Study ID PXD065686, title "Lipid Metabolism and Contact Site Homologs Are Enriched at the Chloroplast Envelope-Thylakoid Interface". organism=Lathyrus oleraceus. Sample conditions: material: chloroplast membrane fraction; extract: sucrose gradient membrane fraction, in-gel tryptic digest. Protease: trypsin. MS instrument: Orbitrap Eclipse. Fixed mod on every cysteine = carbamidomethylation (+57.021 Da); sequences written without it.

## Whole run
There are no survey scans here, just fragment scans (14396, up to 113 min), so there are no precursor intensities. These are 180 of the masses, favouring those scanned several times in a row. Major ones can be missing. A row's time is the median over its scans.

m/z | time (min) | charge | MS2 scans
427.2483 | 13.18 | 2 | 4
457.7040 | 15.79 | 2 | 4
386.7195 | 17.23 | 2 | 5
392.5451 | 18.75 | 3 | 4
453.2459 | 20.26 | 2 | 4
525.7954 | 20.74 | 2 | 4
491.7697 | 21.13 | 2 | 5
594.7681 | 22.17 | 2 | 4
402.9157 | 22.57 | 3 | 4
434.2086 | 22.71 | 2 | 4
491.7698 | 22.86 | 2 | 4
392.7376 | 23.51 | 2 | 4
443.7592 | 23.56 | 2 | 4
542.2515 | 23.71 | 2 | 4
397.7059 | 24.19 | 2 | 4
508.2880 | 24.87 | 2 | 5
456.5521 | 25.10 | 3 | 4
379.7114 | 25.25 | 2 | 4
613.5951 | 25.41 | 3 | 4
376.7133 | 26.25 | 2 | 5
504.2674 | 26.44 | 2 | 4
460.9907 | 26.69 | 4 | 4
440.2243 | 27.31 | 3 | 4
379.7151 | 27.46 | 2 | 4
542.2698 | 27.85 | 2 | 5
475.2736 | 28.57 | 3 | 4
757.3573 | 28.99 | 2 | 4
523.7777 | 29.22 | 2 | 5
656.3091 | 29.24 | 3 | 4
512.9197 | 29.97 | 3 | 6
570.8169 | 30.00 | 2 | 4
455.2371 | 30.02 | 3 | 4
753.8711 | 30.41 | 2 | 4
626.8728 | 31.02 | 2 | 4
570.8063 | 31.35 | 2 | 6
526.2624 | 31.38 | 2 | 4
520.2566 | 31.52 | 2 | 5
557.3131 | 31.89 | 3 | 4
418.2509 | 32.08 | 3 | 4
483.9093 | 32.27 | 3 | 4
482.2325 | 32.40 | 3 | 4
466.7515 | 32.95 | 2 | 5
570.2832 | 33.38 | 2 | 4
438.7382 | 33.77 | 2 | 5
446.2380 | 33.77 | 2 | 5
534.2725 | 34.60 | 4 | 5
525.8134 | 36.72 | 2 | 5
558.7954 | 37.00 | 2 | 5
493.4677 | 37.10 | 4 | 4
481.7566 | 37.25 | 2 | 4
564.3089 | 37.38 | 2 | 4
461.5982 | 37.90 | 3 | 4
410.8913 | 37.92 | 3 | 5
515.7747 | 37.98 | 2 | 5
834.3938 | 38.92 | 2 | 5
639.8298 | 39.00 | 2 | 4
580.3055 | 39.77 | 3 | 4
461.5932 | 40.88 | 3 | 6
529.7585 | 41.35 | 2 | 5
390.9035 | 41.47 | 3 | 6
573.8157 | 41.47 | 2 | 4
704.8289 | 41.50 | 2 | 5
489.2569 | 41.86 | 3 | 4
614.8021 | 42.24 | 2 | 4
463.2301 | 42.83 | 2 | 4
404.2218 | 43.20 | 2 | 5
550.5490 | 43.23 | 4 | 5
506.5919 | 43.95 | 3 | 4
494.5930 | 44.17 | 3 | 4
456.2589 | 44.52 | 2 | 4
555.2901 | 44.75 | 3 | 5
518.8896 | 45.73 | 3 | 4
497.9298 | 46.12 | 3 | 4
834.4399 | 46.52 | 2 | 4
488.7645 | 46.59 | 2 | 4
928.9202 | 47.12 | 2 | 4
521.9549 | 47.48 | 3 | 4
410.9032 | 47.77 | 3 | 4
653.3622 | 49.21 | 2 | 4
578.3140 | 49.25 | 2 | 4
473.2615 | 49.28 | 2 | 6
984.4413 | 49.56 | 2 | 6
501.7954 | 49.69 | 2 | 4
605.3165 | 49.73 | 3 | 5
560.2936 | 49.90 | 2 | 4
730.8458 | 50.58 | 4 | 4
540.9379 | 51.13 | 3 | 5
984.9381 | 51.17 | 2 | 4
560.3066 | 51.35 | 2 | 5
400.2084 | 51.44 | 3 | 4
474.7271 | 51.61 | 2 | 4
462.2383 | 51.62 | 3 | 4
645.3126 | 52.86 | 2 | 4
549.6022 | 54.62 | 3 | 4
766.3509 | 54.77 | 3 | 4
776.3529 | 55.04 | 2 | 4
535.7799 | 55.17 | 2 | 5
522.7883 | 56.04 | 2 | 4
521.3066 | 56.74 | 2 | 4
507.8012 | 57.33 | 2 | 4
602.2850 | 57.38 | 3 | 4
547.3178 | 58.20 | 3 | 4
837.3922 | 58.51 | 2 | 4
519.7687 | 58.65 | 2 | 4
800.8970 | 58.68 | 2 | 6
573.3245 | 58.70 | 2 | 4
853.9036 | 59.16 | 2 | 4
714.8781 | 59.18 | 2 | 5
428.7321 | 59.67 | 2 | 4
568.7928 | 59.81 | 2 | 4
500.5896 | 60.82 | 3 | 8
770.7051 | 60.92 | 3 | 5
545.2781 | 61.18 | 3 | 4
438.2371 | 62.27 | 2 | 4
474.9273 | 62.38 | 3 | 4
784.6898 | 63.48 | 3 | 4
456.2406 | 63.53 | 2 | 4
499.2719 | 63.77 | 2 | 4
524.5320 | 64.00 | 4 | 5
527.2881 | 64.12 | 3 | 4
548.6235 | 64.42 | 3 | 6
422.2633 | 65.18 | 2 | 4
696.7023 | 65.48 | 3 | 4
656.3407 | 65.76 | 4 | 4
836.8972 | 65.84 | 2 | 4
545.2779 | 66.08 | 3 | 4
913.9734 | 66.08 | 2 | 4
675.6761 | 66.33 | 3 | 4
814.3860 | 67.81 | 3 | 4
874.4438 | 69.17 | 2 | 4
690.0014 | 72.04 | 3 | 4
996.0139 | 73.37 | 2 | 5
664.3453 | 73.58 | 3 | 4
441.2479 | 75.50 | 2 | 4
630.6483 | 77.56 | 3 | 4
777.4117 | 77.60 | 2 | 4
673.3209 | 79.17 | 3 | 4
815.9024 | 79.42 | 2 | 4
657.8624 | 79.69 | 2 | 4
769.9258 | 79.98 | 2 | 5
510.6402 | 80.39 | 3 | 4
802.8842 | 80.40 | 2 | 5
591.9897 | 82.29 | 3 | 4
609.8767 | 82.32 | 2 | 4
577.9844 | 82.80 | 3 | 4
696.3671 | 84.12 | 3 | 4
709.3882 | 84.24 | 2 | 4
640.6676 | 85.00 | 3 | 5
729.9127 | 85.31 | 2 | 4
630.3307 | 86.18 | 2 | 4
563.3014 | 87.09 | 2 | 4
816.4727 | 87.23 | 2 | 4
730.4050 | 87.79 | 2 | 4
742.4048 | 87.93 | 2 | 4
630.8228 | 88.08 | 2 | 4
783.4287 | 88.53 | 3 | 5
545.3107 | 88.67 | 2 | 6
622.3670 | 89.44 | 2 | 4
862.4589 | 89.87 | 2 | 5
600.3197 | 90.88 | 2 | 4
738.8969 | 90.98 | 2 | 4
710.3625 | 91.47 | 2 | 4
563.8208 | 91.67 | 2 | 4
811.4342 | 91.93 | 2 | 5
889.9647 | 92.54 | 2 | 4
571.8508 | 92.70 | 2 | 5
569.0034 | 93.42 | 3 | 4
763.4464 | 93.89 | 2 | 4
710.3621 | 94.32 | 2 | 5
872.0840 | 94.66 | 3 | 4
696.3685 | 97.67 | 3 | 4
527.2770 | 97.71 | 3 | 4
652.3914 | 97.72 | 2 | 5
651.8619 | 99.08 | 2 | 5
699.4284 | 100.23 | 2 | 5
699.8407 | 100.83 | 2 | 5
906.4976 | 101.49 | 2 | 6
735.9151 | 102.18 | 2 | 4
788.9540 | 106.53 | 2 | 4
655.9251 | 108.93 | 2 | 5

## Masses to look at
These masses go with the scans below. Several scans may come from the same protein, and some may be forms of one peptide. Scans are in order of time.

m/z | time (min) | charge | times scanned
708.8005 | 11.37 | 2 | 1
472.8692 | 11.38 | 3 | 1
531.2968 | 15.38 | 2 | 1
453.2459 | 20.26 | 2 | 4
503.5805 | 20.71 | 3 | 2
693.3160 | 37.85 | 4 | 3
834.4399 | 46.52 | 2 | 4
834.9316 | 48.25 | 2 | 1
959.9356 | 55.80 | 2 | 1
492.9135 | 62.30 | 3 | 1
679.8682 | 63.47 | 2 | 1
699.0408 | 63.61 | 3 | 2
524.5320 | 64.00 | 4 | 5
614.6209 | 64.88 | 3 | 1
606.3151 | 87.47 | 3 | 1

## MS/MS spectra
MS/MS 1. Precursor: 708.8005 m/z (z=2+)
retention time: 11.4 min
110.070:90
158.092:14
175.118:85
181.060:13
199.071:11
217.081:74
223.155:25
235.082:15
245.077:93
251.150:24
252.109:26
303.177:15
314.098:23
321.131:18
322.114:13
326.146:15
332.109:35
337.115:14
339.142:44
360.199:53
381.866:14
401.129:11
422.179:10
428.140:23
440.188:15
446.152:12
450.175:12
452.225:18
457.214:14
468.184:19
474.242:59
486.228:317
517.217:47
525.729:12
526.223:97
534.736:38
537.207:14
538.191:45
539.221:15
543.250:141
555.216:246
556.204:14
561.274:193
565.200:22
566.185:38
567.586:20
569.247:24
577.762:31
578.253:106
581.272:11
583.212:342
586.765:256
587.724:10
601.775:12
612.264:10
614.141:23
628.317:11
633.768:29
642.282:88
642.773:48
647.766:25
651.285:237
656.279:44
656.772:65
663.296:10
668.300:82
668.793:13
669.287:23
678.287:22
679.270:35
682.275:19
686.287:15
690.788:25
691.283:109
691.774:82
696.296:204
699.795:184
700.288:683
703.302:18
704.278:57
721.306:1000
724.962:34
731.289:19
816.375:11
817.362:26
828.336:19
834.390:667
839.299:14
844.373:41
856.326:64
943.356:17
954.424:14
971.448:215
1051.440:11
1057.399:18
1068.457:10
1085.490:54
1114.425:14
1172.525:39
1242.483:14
Peptide: DESNHICSNGQR, near certain, 99%
Ion assignments:
y_1+: 175.118
y_2+: 303.177
y_3+: 360.199
y_4+: 474.242
y_5+: 561.274
y_6+: 721.306
y_7+: 834.390
y_8+: 971.448
y_8++: 486.228
y_9+: 1085.490
y_9++: 543.250
y_10+: 1172.525
y_10++: 586.765
y_11++: 651.285
b_2+: 245.077
b_3+: 332.109
b_4+: 446.152
b_5+: 583.212
b_6+: 696.296
b_7+: 856.326
b_8+: 943.356
b_9+: 1057.399
b_10+: 1114.425
b_11+: 1242.483
y_1-NH3+: 158.092
y_4-NH3+: 457.214
y_6-NH3+: 704.278
y_7-H2O+: 816.375
y_7-NH3+: 817.362
y_8-NH3+: 954.424
y_9-NH3+: 1068.457
y_9-NH3++: 534.736
y_10-H2O++: 577.762
y_10-NH3++: 578.253
y_11-H2O++: 642.282
y_11-NH3++: 642.773
b_3-H2O+: 314.098
b_4-H2O+: 428.140
b_5-H2O+: 565.200
b_5-NH3+: 566.185
b_6-H2O+: 678.287
b_6-NH3+: 679.270
b_7-NH3+: 839.299
a_2+: 217.081
a_5+: 555.216
a_6+: 668.300
a_7+: 828.336
p-H2O++: 699.795
p-NH3++: 700.288
int. HI-CO: 223.155
int. HI: 251.150
int. NH: 252.109
int. SNH-H2O: 321.131
int. SNH: 339.142
int. SNHI: 452.225
int. ESNH: 468.184
imm. H: 110.070

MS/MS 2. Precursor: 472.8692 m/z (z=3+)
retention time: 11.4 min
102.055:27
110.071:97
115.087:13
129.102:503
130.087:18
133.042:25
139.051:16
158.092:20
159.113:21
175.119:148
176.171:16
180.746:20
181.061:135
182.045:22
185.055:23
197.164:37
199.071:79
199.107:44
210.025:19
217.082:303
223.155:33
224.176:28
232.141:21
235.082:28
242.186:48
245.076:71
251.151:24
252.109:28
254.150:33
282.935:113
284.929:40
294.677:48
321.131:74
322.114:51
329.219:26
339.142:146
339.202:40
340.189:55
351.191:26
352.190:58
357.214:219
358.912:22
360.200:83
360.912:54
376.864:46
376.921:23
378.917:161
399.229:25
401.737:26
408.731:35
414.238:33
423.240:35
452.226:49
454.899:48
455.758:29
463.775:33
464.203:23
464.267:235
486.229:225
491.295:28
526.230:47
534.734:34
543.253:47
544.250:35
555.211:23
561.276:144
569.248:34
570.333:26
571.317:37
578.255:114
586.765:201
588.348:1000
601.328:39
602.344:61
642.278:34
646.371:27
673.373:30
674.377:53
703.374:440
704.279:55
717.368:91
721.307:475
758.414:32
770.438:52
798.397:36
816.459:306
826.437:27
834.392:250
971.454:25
The same neutral mass as scan 1, in a different charge state and at about the same time. Shared peaks include scan 1's y_3+, y_5+, y_6+, y_7+, y_8+, y_8++, y_9++ and y_10++.
Peptide: DESNHICSNGQR, near certain, 99%
Ion assignments:
y_1+: 175.119
y_3+: 360.200
y_5+: 561.276
y_6+: 721.307
y_7+: 834.392
y_8+: 971.454
y_8++: 486.229
y_9++: 543.253
y_10++: 586.765
b_2+: 245.076
y_1-NH3+: 158.092
y_5-NH3+: 544.250
y_6-NH3+: 704.279
y_9-NH3++: 534.734
y_10-NH3++: 578.255
y_11-H2O++: 642.278
a_2+: 217.082
int. SNH-H2O: 321.131
int. SNH: 339.142
int. SNHI: 452.226
imm. E: 102.055
imm. H: 110.071
imm. C(cam): 133.042

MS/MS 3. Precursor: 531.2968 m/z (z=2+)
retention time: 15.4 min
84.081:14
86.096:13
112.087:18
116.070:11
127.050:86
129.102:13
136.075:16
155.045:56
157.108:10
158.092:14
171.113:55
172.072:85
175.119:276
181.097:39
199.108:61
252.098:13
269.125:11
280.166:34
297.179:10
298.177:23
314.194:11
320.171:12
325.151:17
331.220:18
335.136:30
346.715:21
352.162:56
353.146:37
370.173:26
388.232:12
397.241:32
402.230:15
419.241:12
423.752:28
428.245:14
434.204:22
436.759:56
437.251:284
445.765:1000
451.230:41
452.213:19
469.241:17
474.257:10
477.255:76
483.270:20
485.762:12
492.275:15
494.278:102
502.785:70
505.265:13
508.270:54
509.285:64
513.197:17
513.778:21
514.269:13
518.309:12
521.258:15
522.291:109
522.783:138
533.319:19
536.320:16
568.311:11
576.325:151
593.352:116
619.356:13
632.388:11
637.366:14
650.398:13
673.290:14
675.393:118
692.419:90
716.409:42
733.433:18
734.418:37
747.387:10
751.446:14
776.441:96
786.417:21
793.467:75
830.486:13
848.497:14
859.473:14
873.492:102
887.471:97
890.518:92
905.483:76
Peptide: GNPTVVYRR, near certain, 99%
Ion assignments:
y_1+: 175.119
y_2+: 331.220
y_3+: 494.278
y_4+: 593.352
y_4++: 297.179
y_5+: 692.419
y_5++: 346.715
y_6+: 793.467
y_6++: 397.241
y_7+: 890.518
y_7++: 445.765
y_8++: 502.785
b_2+: 172.072
b_3+: 269.125
b_4+: 370.173
b_5+: 469.241
b_6+: 568.311
b_8+: 887.471
y_1-H2O+: 157.108
y_1-NH3+: 158.092
y_2-NH3+: 314.194
y_3-NH3+: 477.255
y_4-NH3+: 576.325
y_5-NH3+: 675.393
y_6-NH3+: 776.441
y_6-H2O++: 388.232
y_7-NH3+: 873.492
y_7-H2O++: 436.759
y_7-NH3++: 437.251
b_2-NH3+: 155.045
b_3-NH3+: 252.098
b_4-H2O+: 352.162
b_4-NH3+: 353.146
b_5-H2O+: 451.230
b_5-NH3+: 452.213
p-H2O++: 522.291
p-NH3++: 522.783
int. PT-CO: 171.113
int. PT-H2O: 181.097
int. PT: 199.108
int. PTV-H2O: 280.166
int. PTV: 298.177
int. YR: 320.171
int. VYR: 419.241
int. VVYR: 518.309
int. PTVVYR: 716.409
imm. R-NH3: 112.087
imm. Y: 136.075

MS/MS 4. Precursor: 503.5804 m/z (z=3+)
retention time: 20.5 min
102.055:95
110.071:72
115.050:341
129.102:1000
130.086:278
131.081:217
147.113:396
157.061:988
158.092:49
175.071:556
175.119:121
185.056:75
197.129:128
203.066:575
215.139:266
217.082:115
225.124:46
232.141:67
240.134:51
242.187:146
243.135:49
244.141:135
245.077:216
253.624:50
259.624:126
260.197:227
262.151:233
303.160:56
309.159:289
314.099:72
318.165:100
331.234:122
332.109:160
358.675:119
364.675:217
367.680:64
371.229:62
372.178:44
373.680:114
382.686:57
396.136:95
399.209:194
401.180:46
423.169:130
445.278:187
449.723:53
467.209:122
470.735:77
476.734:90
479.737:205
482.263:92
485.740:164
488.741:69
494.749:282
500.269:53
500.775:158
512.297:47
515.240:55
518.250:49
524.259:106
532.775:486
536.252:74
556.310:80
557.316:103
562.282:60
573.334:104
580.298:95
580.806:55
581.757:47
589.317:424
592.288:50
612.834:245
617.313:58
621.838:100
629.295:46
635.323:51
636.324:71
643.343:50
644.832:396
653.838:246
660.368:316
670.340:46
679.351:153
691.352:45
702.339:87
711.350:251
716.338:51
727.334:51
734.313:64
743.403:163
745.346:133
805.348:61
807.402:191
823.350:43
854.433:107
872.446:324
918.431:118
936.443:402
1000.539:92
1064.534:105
Peptide: SDELKEM[+15.9949]SQNALK, near certain, 99%
Ion assignments:
y_1+: 147.113
y_2+: 260.197
y_3+: 331.234
y_4+: 445.278
y_5+: 573.334
y_6+: 660.368
y_7+: 807.402
y_8+: 936.443
y_9+: 1064.534
y_9++: 532.775
y_10++: 589.317
y_11++: 653.838
y_12++: 711.350
b_2+: 203.066
b_3+: 332.109
y_1-H2O+: 129.102
y_1-NH3+: 130.086
y_2-H2O+: 242.187
y_5-NH3+: 556.310
y_6-NH3+: 643.343
y_7-CH4SO+: 743.403
y_8-CH4SO+: 872.446
y_8-H2O+: 918.431
y_9-CH4SO+: 1000.539
y_9-CH4SO++: 500.775
y_9-NH3++: 524.259
y_10-CH4SO++: 557.316
y_10-NH3++: 580.806
y_11-CH4SO++: 621.838
y_11-H2O++: 644.832
y_12-CH4SO++: 679.351
b_2-H2O+: 185.056
b_3-H2O+: 314.099
a_2+: 175.071
int. ELK: 371.229
int. SQNA: 401.180
int. ELKE: 500.269
imm. E: 102.055

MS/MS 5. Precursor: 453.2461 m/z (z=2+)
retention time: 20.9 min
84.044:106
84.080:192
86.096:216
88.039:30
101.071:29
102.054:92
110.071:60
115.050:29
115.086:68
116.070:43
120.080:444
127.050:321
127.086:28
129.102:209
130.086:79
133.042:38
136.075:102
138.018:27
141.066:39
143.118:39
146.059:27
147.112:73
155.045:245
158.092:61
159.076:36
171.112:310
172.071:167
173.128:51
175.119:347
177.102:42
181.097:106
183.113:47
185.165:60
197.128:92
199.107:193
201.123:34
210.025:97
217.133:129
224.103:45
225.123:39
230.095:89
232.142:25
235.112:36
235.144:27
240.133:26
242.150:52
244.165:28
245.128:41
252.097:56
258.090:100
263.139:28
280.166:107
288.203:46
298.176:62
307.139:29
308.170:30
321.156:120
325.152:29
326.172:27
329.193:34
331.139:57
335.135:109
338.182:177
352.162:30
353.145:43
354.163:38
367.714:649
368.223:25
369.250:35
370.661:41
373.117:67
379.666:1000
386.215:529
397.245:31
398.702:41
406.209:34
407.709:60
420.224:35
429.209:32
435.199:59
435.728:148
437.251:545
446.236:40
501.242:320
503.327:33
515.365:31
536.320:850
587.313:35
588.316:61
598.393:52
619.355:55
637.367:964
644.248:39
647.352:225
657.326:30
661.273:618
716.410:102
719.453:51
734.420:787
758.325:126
Compared with scan 3, the neutral mass is about 156.10 Da lighter. Shared peaks include scan 3's b_2+ and y_1+. Shifted by that mass: that scan's y_3+ to 338.182 (y_2+ here), y_4+ to 437.251 (y_3+ here), y_5+ to 536.320 (y_4+ here), y_6+ to 637.367 (y_5+ here), y_7+ to 734.420 (y_6+ here).
Peptide: GNPTVVYR, near certain, 99%
Ion assignments:
y_1+: 175.119
y_2+: 338.182
y_3+: 437.251
y_4+: 536.320
y_5+: 637.367
y_6+: 734.420
y_6++: 367.714
b_2+: 172.071
y_1-NH3+: 158.092
y_2-NH3+: 321.156
y_3-NH3+: 420.224
y_5-H2O+: 619.355
y_6-H2O+: 716.410
b_2-NH3+: 155.045
b_3-NH3+: 252.097
b_4-H2O+: 352.162
b_4-NH3+: 353.145
int. PTV-H2O: 280.166
int. PTV: 298.176
int. PTVV: 397.245
imm. Y: 136.075

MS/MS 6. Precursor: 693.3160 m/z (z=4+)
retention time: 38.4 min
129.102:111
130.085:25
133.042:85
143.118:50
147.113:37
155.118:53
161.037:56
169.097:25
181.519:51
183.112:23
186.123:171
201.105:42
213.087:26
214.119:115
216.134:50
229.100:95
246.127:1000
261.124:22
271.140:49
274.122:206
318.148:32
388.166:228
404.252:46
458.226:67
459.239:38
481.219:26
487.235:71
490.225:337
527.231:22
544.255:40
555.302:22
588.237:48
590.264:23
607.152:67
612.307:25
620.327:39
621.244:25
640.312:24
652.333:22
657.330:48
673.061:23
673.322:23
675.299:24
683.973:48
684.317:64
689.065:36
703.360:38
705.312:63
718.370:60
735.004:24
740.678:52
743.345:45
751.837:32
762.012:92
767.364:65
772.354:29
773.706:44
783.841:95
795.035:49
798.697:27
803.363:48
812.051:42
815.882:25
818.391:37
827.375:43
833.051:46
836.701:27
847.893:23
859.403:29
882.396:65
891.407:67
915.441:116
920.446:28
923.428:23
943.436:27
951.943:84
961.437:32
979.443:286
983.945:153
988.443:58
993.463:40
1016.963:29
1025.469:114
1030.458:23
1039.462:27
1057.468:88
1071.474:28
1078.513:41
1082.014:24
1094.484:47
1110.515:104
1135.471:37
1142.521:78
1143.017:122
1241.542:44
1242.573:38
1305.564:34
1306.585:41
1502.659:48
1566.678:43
Peptide: CINVGLMGQSKPVEM[+31.9898]DPDM[+15.9949]SEKEK, very likely, 90%
Ion assignments:
y_1+: 147.113
y_3+: 404.252
y_5+: 620.327
y_6+: 767.364
y_7+: 882.396
y_8+: 979.443
y_8++: 490.225
y_18++: 1057.468
y_18+++: 705.312
y_20++: 1142.521
y_20+++: 762.012
y_21+++: 795.035
y_22+++: 833.051
b_2+: 274.122
b_3+: 388.166
b_4+: 487.235
b_5+: 544.255
y_1-H2O+: 129.102
y_1-NH3+: 130.085
y_6-CH4SO+: 703.360
y_7-CH4SO+: 818.391
y_8-CH4SO+: 915.441
y_8-H2O+: 961.437
y_8-CH4SO++: 458.226
y_8-H2O++: 481.219
y_18-CH4SO++: 1025.469
y_20-CH4SO++: 1110.515
b_5-NH3+: 527.231
b_6-NH3+: 640.312
a_1+: 133.042
a_2+: 246.127
a_4+: 459.239
p-NH3++++: 689.065
int. NV-CO: 186.123
int. DP: 213.087
int. NV: 214.119
int. SK: 216.134
int. NVG: 271.140
y_20++ isotope: 1143.017

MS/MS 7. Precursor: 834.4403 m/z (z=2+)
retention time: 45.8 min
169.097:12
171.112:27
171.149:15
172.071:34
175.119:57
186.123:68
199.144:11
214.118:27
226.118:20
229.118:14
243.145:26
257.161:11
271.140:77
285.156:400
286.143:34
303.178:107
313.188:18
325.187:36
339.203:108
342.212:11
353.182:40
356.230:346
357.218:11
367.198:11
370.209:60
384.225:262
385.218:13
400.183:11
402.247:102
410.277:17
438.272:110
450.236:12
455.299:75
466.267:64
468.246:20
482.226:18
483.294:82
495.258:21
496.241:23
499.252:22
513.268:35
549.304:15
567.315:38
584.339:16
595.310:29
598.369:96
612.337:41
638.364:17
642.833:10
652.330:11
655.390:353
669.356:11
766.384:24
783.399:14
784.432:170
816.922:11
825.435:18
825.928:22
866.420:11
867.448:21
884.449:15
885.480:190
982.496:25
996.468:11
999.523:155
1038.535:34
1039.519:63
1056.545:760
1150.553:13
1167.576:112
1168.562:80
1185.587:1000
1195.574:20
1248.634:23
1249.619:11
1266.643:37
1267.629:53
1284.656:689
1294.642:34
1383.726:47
Peptide: LGNVVEGNTEGPVVQR, near certain, 99%
Ion assignments:
y_1+: 175.119
y_2+: 303.178
y_3+: 402.247
y_5+: 598.369
y_6+: 655.390
y_7+: 784.432
y_8+: 885.480
y_9+: 999.523
y_10+: 1056.545
y_11+: 1185.587
y_12+: 1284.656
y_12++: 642.833
y_13+: 1383.726
b_2+: 171.112
b_3+: 285.156
b_4+: 384.225
b_5+: 483.294
b_6+: 612.337
b_7+: 669.356
b_8+: 783.399
b_9+: 884.449
b_12+: 1167.576
b_13+: 1266.643
y_3-NH3+: 385.218
y_6-NH3+: 638.364
y_9-NH3+: 982.496
y_10-H2O+: 1038.535
y_10-NH3+: 1039.519
y_11-NH3+: 1168.562
y_12-NH3+: 1267.629
b_4-NH3+: 367.198
b_5-NH3+: 466.267
b_6-NH3+: 595.310
b_7-NH3+: 652.330
b_10-NH3+: 996.468
b_13-H2O+: 1248.634
b_13-NH3+: 1249.619
a_3+: 257.161
a_4+: 356.230
a_5+: 455.299
a_6+: 584.339
p-H2O++: 825.435
p-NH3++: 825.928
int. VV-CO: 171.149
int. GN: 172.071
int. NV-CO: 186.123
int. VV: 199.144
int. NV: 214.118
int. VE: 229.118
int. GNV: 271.140
int. VEG: 286.143
int. NVV: 313.188
int. GNVV: 370.209
int. VEGN: 400.183

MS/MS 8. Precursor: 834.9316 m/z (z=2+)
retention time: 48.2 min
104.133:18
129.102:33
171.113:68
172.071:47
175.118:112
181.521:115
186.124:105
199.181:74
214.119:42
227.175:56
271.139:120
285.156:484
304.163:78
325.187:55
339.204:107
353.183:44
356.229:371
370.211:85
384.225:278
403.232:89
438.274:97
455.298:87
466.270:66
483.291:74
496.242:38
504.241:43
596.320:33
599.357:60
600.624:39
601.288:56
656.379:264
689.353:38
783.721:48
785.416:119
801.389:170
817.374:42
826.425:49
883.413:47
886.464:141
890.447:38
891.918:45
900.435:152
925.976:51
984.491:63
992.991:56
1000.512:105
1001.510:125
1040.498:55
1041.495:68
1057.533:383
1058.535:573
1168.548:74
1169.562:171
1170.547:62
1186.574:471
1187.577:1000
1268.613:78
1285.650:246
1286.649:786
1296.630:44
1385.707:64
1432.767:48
Relative to scan 7, this peptide measures about 0.98 Da heavier. Recurring here: that scan's b_2+, b_3+, b_4+, b_5+ and y_1+. Moved by the same mass: that scan's y_2+ to 304.163, y_3+ to 403.232, y_5+ to 599.357, y_6+ to 656.379, y_7+ to 785.416.
Peptide: LGNVVEGNTEGPVVQ[+0.9840]R, near certain, 99%
Ion assignments:
y_1+: 175.118
y_2+: 304.163
y_3+: 403.232
y_5+: 599.357
y_6+: 656.379
y_7+: 785.416
y_8+: 886.464
y_9+: 1000.512
y_10+: 1057.533
y_11+: 1186.574
y_12+: 1285.650
b_2+: 171.113
b_3+: 285.156
b_4+: 384.225
b_5+: 483.291
y_10-NH3+: 1040.498
y_11-H2O+: 1168.548
y_11-NH3+: 1169.562
y_12-NH3+: 1268.613
b_5-NH3+: 466.270
a_4+: 356.229
a_5+: 455.298
p-NH3++: 826.425
int. GN: 172.071
int. NV-CO: 186.124
int. NV: 214.119
int. GNV: 271.139
int. GNVV: 370.211
y_9+ isotope: 1001.510
y_10-NH3+ isotope: 1041.495

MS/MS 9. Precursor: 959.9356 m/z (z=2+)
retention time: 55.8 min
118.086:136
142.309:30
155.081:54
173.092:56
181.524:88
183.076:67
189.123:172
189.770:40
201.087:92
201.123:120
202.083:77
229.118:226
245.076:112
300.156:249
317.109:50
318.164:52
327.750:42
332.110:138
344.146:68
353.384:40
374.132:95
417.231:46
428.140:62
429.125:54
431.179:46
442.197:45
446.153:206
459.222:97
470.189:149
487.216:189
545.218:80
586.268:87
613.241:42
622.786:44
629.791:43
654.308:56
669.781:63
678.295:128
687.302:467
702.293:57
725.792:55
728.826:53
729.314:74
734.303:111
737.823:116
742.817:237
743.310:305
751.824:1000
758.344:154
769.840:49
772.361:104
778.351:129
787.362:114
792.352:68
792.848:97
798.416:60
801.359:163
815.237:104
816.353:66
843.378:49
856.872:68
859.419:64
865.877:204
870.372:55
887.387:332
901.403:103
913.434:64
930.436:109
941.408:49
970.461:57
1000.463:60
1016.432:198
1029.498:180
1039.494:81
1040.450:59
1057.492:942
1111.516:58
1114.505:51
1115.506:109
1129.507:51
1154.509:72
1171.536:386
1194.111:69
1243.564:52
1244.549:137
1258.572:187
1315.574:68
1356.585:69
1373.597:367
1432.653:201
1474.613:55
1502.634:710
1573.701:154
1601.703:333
Peptide: SGDNLN[+0.9840]REAVNSDEVEAV, near certain, 99%
Ion assignments:
y_1+: 118.086
y_2+: 189.123
y_3+: 318.164
y_4+: 417.231
y_13+: 1432.653
b_4+: 374.132
b_5+: 487.216
b_7+: 758.344
b_8+: 887.387
b_10+: 1057.492
b_11+: 1171.536
b_11++: 586.268
b_12+: 1258.572
b_12++: 629.791
b_13+: 1373.597
b_13++: 687.302
b_14+: 1502.634
b_14++: 751.824
b_15+: 1601.703
b_15++: 801.359
b_16++: 865.877
b_17++: 901.403
y_3-H2O+: 300.156
b_5-NH3+: 470.189
b_8-NH3+: 870.372
b_9-NH3+: 941.408
b_10-H2O+: 1039.494
b_11-NH3+: 1154.509
b_13-NH3+: 1356.585
b_13-H2O++: 678.295
b_14-H2O++: 742.817
b_14-NH3++: 743.310
b_15-H2O++: 792.352
b_15-NH3++: 792.848
b_16-H2O++: 856.872
a_5+: 459.222
a_10+: 1029.498
int. EA-CO: 173.092
int. EA-H2O: 183.076
int. EA: 201.087
int. LN[+0.9840]-CO: 201.123
int. NS: 202.083
int. LN[+0.9840]: 229.118
int. DE: 245.076
int. NSD: 317.109
int. SDE: 332.110
int. DEV: 344.146
int. SDEV: 431.179
int. NSDE: 446.153

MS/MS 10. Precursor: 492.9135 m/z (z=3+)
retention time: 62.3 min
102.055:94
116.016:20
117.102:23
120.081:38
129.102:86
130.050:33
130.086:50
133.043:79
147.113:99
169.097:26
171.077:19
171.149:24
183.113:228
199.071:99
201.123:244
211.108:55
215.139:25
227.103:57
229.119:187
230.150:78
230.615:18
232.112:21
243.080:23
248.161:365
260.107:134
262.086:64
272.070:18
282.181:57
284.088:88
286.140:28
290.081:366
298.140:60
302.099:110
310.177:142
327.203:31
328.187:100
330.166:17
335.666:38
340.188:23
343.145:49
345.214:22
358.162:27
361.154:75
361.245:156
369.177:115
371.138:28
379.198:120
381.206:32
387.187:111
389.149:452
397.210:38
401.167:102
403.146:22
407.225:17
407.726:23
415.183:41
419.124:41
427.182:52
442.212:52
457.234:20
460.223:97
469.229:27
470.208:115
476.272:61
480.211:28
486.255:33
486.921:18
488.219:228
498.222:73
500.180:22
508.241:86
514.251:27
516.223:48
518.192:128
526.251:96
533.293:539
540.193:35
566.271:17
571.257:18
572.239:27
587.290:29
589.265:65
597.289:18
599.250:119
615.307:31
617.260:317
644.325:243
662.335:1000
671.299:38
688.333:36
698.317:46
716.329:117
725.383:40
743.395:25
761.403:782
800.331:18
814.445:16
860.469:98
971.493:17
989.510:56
Peptide: EVVCEVVEGDITK, near certain, 99%
Ion assignments:
y_1+: 147.113
y_2+: 248.161
y_3+: 361.245
y_4+: 476.272
y_5+: 533.293
y_6+: 662.335
y_7+: 761.403
y_7++: 381.206
y_8+: 860.469
y_9+: 989.510
b_2+: 229.119
b_3+: 328.187
b_4+: 488.219
b_5+: 617.260
b_6+: 716.329
y_1-H2O+: 129.102
y_1-NH3+: 130.086
y_2-H2O+: 230.150
y_6-H2O+: 644.325
y_7-H2O+: 743.395
y_9-H2O++: 486.255
y_10-H2O++: 566.271
b_2-H2O+: 211.108
b_3-H2O+: 310.177
b_4-H2O+: 470.208
b_5-H2O+: 599.250
b_6-H2O+: 698.317
a_1+: 102.055
a_2+: 201.123
a_4+: 460.223
a_5+: 589.265
a_6+: 688.333
int. IT: 215.139
int. VC-CO: 232.112
int. VC: 260.107
int. CE-CO: 262.086
int. CE-H2O: 272.070
int. EGD-H2O: 284.088
int. VEG: 286.140
int. CE: 290.081
int. EGD: 302.099
int. DIT: 330.166
int. VCE-H2O: 371.138
int. GDIT: 387.187
int. VCE: 389.149
int. VEGD: 401.167
int. EGDI: 415.183
imm. C(cam): 133.043

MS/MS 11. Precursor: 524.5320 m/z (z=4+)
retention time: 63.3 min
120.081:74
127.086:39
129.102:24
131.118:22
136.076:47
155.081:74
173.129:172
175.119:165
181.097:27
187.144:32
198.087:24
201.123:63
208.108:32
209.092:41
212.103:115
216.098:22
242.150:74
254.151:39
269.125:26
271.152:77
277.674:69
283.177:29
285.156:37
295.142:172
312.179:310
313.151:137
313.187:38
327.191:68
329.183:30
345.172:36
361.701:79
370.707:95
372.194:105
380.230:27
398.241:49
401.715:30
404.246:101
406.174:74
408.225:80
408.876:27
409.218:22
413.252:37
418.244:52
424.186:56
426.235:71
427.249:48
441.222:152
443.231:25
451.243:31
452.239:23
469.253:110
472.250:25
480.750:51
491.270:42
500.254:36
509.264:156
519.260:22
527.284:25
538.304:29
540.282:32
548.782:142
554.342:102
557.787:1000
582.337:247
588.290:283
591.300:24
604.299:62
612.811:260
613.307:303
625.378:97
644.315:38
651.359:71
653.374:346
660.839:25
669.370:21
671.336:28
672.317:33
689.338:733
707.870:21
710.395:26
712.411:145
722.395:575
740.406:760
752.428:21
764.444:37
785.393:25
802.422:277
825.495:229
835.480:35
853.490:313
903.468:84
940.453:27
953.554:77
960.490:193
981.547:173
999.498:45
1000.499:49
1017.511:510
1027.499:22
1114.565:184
Peptide: GGRPTLASLQPGGTITFEHR, near certain, 99%
Ion assignments:
y_1+: 175.119
y_2+: 312.179
y_3+: 441.222
y_4+: 588.290
y_5+: 689.338
y_5++: 345.172
y_6+: 802.422
y_6++: 401.715
y_7+: 903.468
y_7++: 452.239
y_8+: 960.490
y_8++: 480.750
y_9+: 1017.511
y_9++: 509.264
y_10+: 1114.565
y_10++: 557.787
y_10+++: 372.194
b_3+: 271.152
b_5+: 469.253
b_6+: 582.337
b_7+: 653.374
b_7++: 327.191
b_8+: 740.406
b_8++: 370.707
b_9+: 853.490
b_9++: 427.249
b_10+: 981.547
y_5-NH3+: 672.317
y_6-NH3+: 785.393
y_7-H2O++: 443.231
y_9-H2O+: 999.498
y_9-H2O++: 500.254
y_10-H2O++: 548.782
y_11-H2O++: 612.811
y_11-NH3++: 613.307
b_5-H2O+: 451.243
b_8-H2O+: 722.395
b_8-H2O++: 361.701
b_9-H2O+: 835.480
b_9-H2O++: 418.244
a_6+: 554.342
a_7+: 625.378
a_8+: 712.411
a_9+: 825.495
a_10+: 953.554
int. PG-CO: 127.086
int. PG: 155.081
int. SL-CO: 173.129
int. GGT-H2O: 198.087
int. SL: 201.123
int. PGG: 212.103
int. GGT: 216.098
int. LQ: 242.150
int. PGGT: 313.151
int. SLQ: 329.183
int. SLQP: 426.235
int. PGGTIT: 527.284
imm. F: 120.081
y_9-H2O+ isotope: 1000.499

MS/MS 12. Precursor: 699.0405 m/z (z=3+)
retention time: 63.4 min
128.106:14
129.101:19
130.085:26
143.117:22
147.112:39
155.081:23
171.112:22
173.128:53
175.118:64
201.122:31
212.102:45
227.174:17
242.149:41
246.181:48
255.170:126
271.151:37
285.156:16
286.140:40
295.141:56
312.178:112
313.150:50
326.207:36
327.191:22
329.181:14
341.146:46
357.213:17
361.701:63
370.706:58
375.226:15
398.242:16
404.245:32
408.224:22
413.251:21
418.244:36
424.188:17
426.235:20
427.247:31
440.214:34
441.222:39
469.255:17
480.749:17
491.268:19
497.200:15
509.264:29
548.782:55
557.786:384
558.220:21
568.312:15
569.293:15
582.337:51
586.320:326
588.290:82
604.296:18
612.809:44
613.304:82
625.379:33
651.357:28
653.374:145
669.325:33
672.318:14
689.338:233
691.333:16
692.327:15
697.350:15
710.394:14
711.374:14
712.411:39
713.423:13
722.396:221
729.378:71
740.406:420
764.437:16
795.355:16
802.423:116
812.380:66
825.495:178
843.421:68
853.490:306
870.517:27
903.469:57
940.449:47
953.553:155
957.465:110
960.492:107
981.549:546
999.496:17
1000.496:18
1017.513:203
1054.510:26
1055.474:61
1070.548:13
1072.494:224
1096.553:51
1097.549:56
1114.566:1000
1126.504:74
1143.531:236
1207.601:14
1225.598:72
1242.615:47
Same neutral mass as scan 11, in a different charge state and at about the same time. Recurring here: scan 11's y_6+, y_7+, y_8+, y_8++, y_9+, y_9++, y_10+ and y_10++.
Peptide: GGRPTLASLQPGGTITFEHR, near certain, 99%
Ion assignments:
y_1+: 175.118
y_2+: 312.178
y_3+: 441.222
y_4+: 588.290
y_5+: 689.338
y_6+: 802.423
y_7+: 903.469
y_8+: 960.492
y_8++: 480.749
y_9+: 1017.513
y_9++: 509.264
y_10+: 1114.566
y_10++: 557.786
y_11+: 1242.615
b_3+: 271.151
b_5+: 469.255
b_6+: 582.337
b_7+: 653.374
b_7++: 327.191
b_8+: 740.406
b_8++: 370.706
b_9+: 853.490
b_9++: 427.247
b_10+: 981.549
b_12++: 568.312
y_9-H2O+: 999.496
y_10-H2O+: 1096.553
y_10-NH3+: 1097.549
y_10-H2O++: 548.782
y_11-NH3+: 1225.598
y_11-H2O++: 612.809
y_11-NH3++: 613.304
b_8-H2O+: 722.396
b_8-H2O++: 361.701
b_9-H2O++: 418.244
a_7+: 625.379
a_8+: 712.411
a_9+: 825.495
a_10+: 953.553
int. PG: 155.081
int. SL-CO: 173.128
int. SL: 201.122
int. PGG: 212.102
int. LQ: 242.149
int. PGGT: 313.150
int. SLQ: 329.181
int. SLQP: 426.235
y_9-H2O+ isotope: 1000.496

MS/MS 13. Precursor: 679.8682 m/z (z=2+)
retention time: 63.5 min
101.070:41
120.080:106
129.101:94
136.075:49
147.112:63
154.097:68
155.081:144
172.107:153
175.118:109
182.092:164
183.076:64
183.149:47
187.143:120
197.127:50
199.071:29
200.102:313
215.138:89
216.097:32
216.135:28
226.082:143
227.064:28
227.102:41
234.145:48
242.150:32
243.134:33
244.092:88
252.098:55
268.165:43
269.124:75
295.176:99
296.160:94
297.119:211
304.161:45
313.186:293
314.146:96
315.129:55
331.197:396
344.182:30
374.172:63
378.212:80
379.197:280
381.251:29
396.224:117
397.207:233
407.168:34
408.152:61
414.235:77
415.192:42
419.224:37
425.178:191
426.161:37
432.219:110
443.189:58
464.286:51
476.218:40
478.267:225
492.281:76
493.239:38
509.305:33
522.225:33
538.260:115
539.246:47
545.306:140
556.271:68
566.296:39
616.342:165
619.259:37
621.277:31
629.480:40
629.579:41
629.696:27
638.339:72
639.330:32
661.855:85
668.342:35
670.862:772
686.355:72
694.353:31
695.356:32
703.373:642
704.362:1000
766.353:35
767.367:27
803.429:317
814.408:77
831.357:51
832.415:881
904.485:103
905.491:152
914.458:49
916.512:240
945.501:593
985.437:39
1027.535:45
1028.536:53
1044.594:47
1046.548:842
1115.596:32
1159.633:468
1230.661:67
Peptide: QALTLESAIQER, near certain, 99%
Ion assignments:
y_1+: 175.118
y_2+: 304.161
y_3+: 432.219
y_4+: 545.306
y_5+: 616.342
y_6+: 703.373
y_7+: 832.415
y_8+: 945.501
y_9+: 1046.548
y_10+: 1159.633
y_11+: 1230.661
b_2+: 200.102
b_3+: 313.186
b_4+: 414.235
y_3-NH3+: 415.192
y_6-NH3+: 686.355
y_7-H2O+: 814.408
y_9-H2O+: 1028.536
b_2-H2O+: 182.092
b_2-NH3+: 183.076
b_3-H2O+: 295.176
b_3-NH3+: 296.160
b_4-H2O+: 396.224
b_4-NH3+: 397.207
b_5-H2O+: 509.305
b_6-NH3+: 639.330
a_1+: 101.070
a_2+: 172.107
p-H2O++: 670.862
int. LT-CO: 187.143
int. LT-H2O: 197.127
int. LT: 215.138
int. IQ: 242.150
int. LE: 243.134
int. TLE: 344.182
Apparently also in the isolation window: RSGGM[+15.9949]GGPGGPGFPLQFGQSK (3+), giving y_1+ 147.112, y_2+ 234.145, y_4+ 419.224, y_5+ 566.296, b_7+ 619.259, y_6+ 694.353, y_8+ 904.485

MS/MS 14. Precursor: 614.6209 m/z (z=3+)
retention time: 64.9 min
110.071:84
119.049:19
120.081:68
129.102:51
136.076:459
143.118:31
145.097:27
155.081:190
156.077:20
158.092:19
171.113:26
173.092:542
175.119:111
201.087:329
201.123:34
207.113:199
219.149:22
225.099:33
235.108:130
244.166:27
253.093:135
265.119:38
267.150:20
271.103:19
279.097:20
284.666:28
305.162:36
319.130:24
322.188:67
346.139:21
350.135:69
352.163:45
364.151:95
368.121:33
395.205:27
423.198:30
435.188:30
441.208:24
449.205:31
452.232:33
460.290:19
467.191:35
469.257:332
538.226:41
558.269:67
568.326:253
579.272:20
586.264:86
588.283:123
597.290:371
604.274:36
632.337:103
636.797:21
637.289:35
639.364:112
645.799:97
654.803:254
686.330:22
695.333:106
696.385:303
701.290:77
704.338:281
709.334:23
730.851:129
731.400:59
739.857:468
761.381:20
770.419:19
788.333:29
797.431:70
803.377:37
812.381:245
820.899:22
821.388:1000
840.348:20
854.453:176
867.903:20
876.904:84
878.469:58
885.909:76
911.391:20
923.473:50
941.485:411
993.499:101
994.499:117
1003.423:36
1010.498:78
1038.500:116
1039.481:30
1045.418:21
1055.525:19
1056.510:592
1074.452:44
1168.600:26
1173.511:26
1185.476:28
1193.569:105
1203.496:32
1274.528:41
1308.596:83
Peptide: AEYAVDHN[+0.9840]SGTGAVFFR, near certain, 99%
Ion assignments:
y_1+: 175.119
y_2+: 322.188
y_3+: 469.257
y_4+: 568.326
y_4++: 284.666
y_5+: 639.364
y_6+: 696.385
y_7+: 797.431
y_8+: 854.453
y_9+: 941.485
y_10+: 1056.510
y_11+: 1193.569
y_11++: 597.290
y_12+: 1308.596
y_12++: 654.803
y_13++: 704.338
y_14++: 739.857
y_15++: 821.388
y_16++: 885.909
b_2+: 201.087
b_3+: 364.151
b_4+: 435.188
b_10+: 1045.418
b_12+: 1203.496
b_13+: 1274.528
y_1-NH3+: 158.092
y_2-NH3+: 305.162
y_3-NH3+: 452.232
y_9-H2O+: 923.473
y_10-H2O+: 1038.500
y_10-NH3+: 1039.481
y_11-H2O++: 588.283
y_12-H2O++: 645.799
y_13-H2O++: 695.333
y_14-H2O++: 730.851
y_15-H2O++: 812.381
y_16-H2O++: 876.904
b_3-H2O+: 346.139
b_12-H2O+: 1185.476
a_2+: 173.092
int. AV-CO: 143.118
int. AV: 171.113
int. YA-CO: 207.113
int. DH-CO: 225.099
int. YA: 235.108
int. DH: 253.093
int. VDH: 352.163
int. DHN[+0.9840]: 368.121
int. AVDH: 423.198
int. YAVD: 449.205
int. VDHN[+0.9840]: 467.191
imm. H: 110.071
imm. F: 120.081
imm. Y: 136.076

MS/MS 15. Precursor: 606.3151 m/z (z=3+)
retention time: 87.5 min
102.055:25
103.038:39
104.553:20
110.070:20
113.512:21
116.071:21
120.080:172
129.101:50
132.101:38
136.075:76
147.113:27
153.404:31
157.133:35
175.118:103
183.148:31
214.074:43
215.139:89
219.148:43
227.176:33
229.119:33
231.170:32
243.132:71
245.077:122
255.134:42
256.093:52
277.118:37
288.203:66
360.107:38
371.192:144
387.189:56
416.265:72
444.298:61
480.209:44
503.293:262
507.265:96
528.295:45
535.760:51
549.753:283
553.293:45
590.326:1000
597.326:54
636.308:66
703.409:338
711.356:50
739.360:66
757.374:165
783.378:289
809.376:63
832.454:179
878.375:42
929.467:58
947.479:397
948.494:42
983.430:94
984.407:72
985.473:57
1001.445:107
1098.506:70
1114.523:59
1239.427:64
Peptide: IEQLN[+0.9840]SAIDEISSQLR, very likely, 95%
Ion assignments:
y_1+: 175.118
y_2+: 288.203
y_3+: 416.265
y_4+: 503.293
y_5+: 590.326
y_6+: 703.409
y_7+: 832.454
y_8+: 947.479
b_2+: 243.132
b_3+: 371.192
b_7+: 757.374
b_9+: 985.473
b_10+: 1114.523
y_8-H2O+: 929.467
b_7-H2O+: 739.360
a_2+: 215.139
int. LN[+0.9840]: 229.119
int. DE: 245.077
int. LN[+0.9840]SA: 387.189
imm. E: 102.055

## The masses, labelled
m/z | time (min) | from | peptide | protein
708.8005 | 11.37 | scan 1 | DESNHICSNGQR | TOC75
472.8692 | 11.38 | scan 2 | DESNHICSNGQR | TOC75
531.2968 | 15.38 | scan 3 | GNPTVVYRR | TOC75
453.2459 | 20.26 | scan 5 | GNPTVVYR | TOC75
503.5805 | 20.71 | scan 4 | SDELKEM[+15.9949]SQNALK | monogalactosyldiacylglycerol synthase (A0A9D4W2X5)
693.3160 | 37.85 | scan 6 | CINVGLMGQSKPVEM[+31.9898]DPDM[+15.9949]SEKEK | TOC75
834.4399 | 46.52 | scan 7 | LGNVVEGNTEGPVVQR | TOC75
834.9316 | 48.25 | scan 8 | LGNVVEGNTEGPVVQ[+0.9840]R | TOC75
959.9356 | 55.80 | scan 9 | SGDNLN[+0.9840]REAVNSDEVEAV | a variant or close relative of glyceraldehyde-3-phosphate dehydrogenase (NADP(+)) (phosphorylating) (A0A9D4WKT7)
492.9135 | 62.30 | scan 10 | EVVCEVVEGDITK | TOC75
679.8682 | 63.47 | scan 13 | QALTLESAIQER | Mitochondrial fission 1 protein (A0A9D5B7G4)
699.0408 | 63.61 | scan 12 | GGRPTLASLQPGGTITFEHR | TOC75
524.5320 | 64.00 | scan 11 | GGRPTLASLQPGGTITFEHR | TOC75
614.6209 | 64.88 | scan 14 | AEYAVDHN[+0.9840]SGTGAVFFR | TOC75
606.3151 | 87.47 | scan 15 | IEQLN[+0.9840]SAIDEISSQLR | glyceraldehyde-3-phosphate dehydrogenase (NADP(+)) (phosphorylating) (A0A9D4WKT7)

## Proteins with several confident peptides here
- Scans 1, 2, 3, 5, 6, 7, 8, 10, 11, 12 and 14: 8 peptides of Protein TOC75, chloroplastic (TOC75, Q43715). These scans cover residues 247-270, 347-359, 368-383, 457-476, 583-594, 762-770 and 788-804 of its 809 residues.
- Scans 9 and 15: 2 peptides of glyceraldehyde-3-phosphate dehydrogenase (NADP(+)) (phosphorylating) (KIW84_050286, A0A9D4WKT7) or of its close relatives.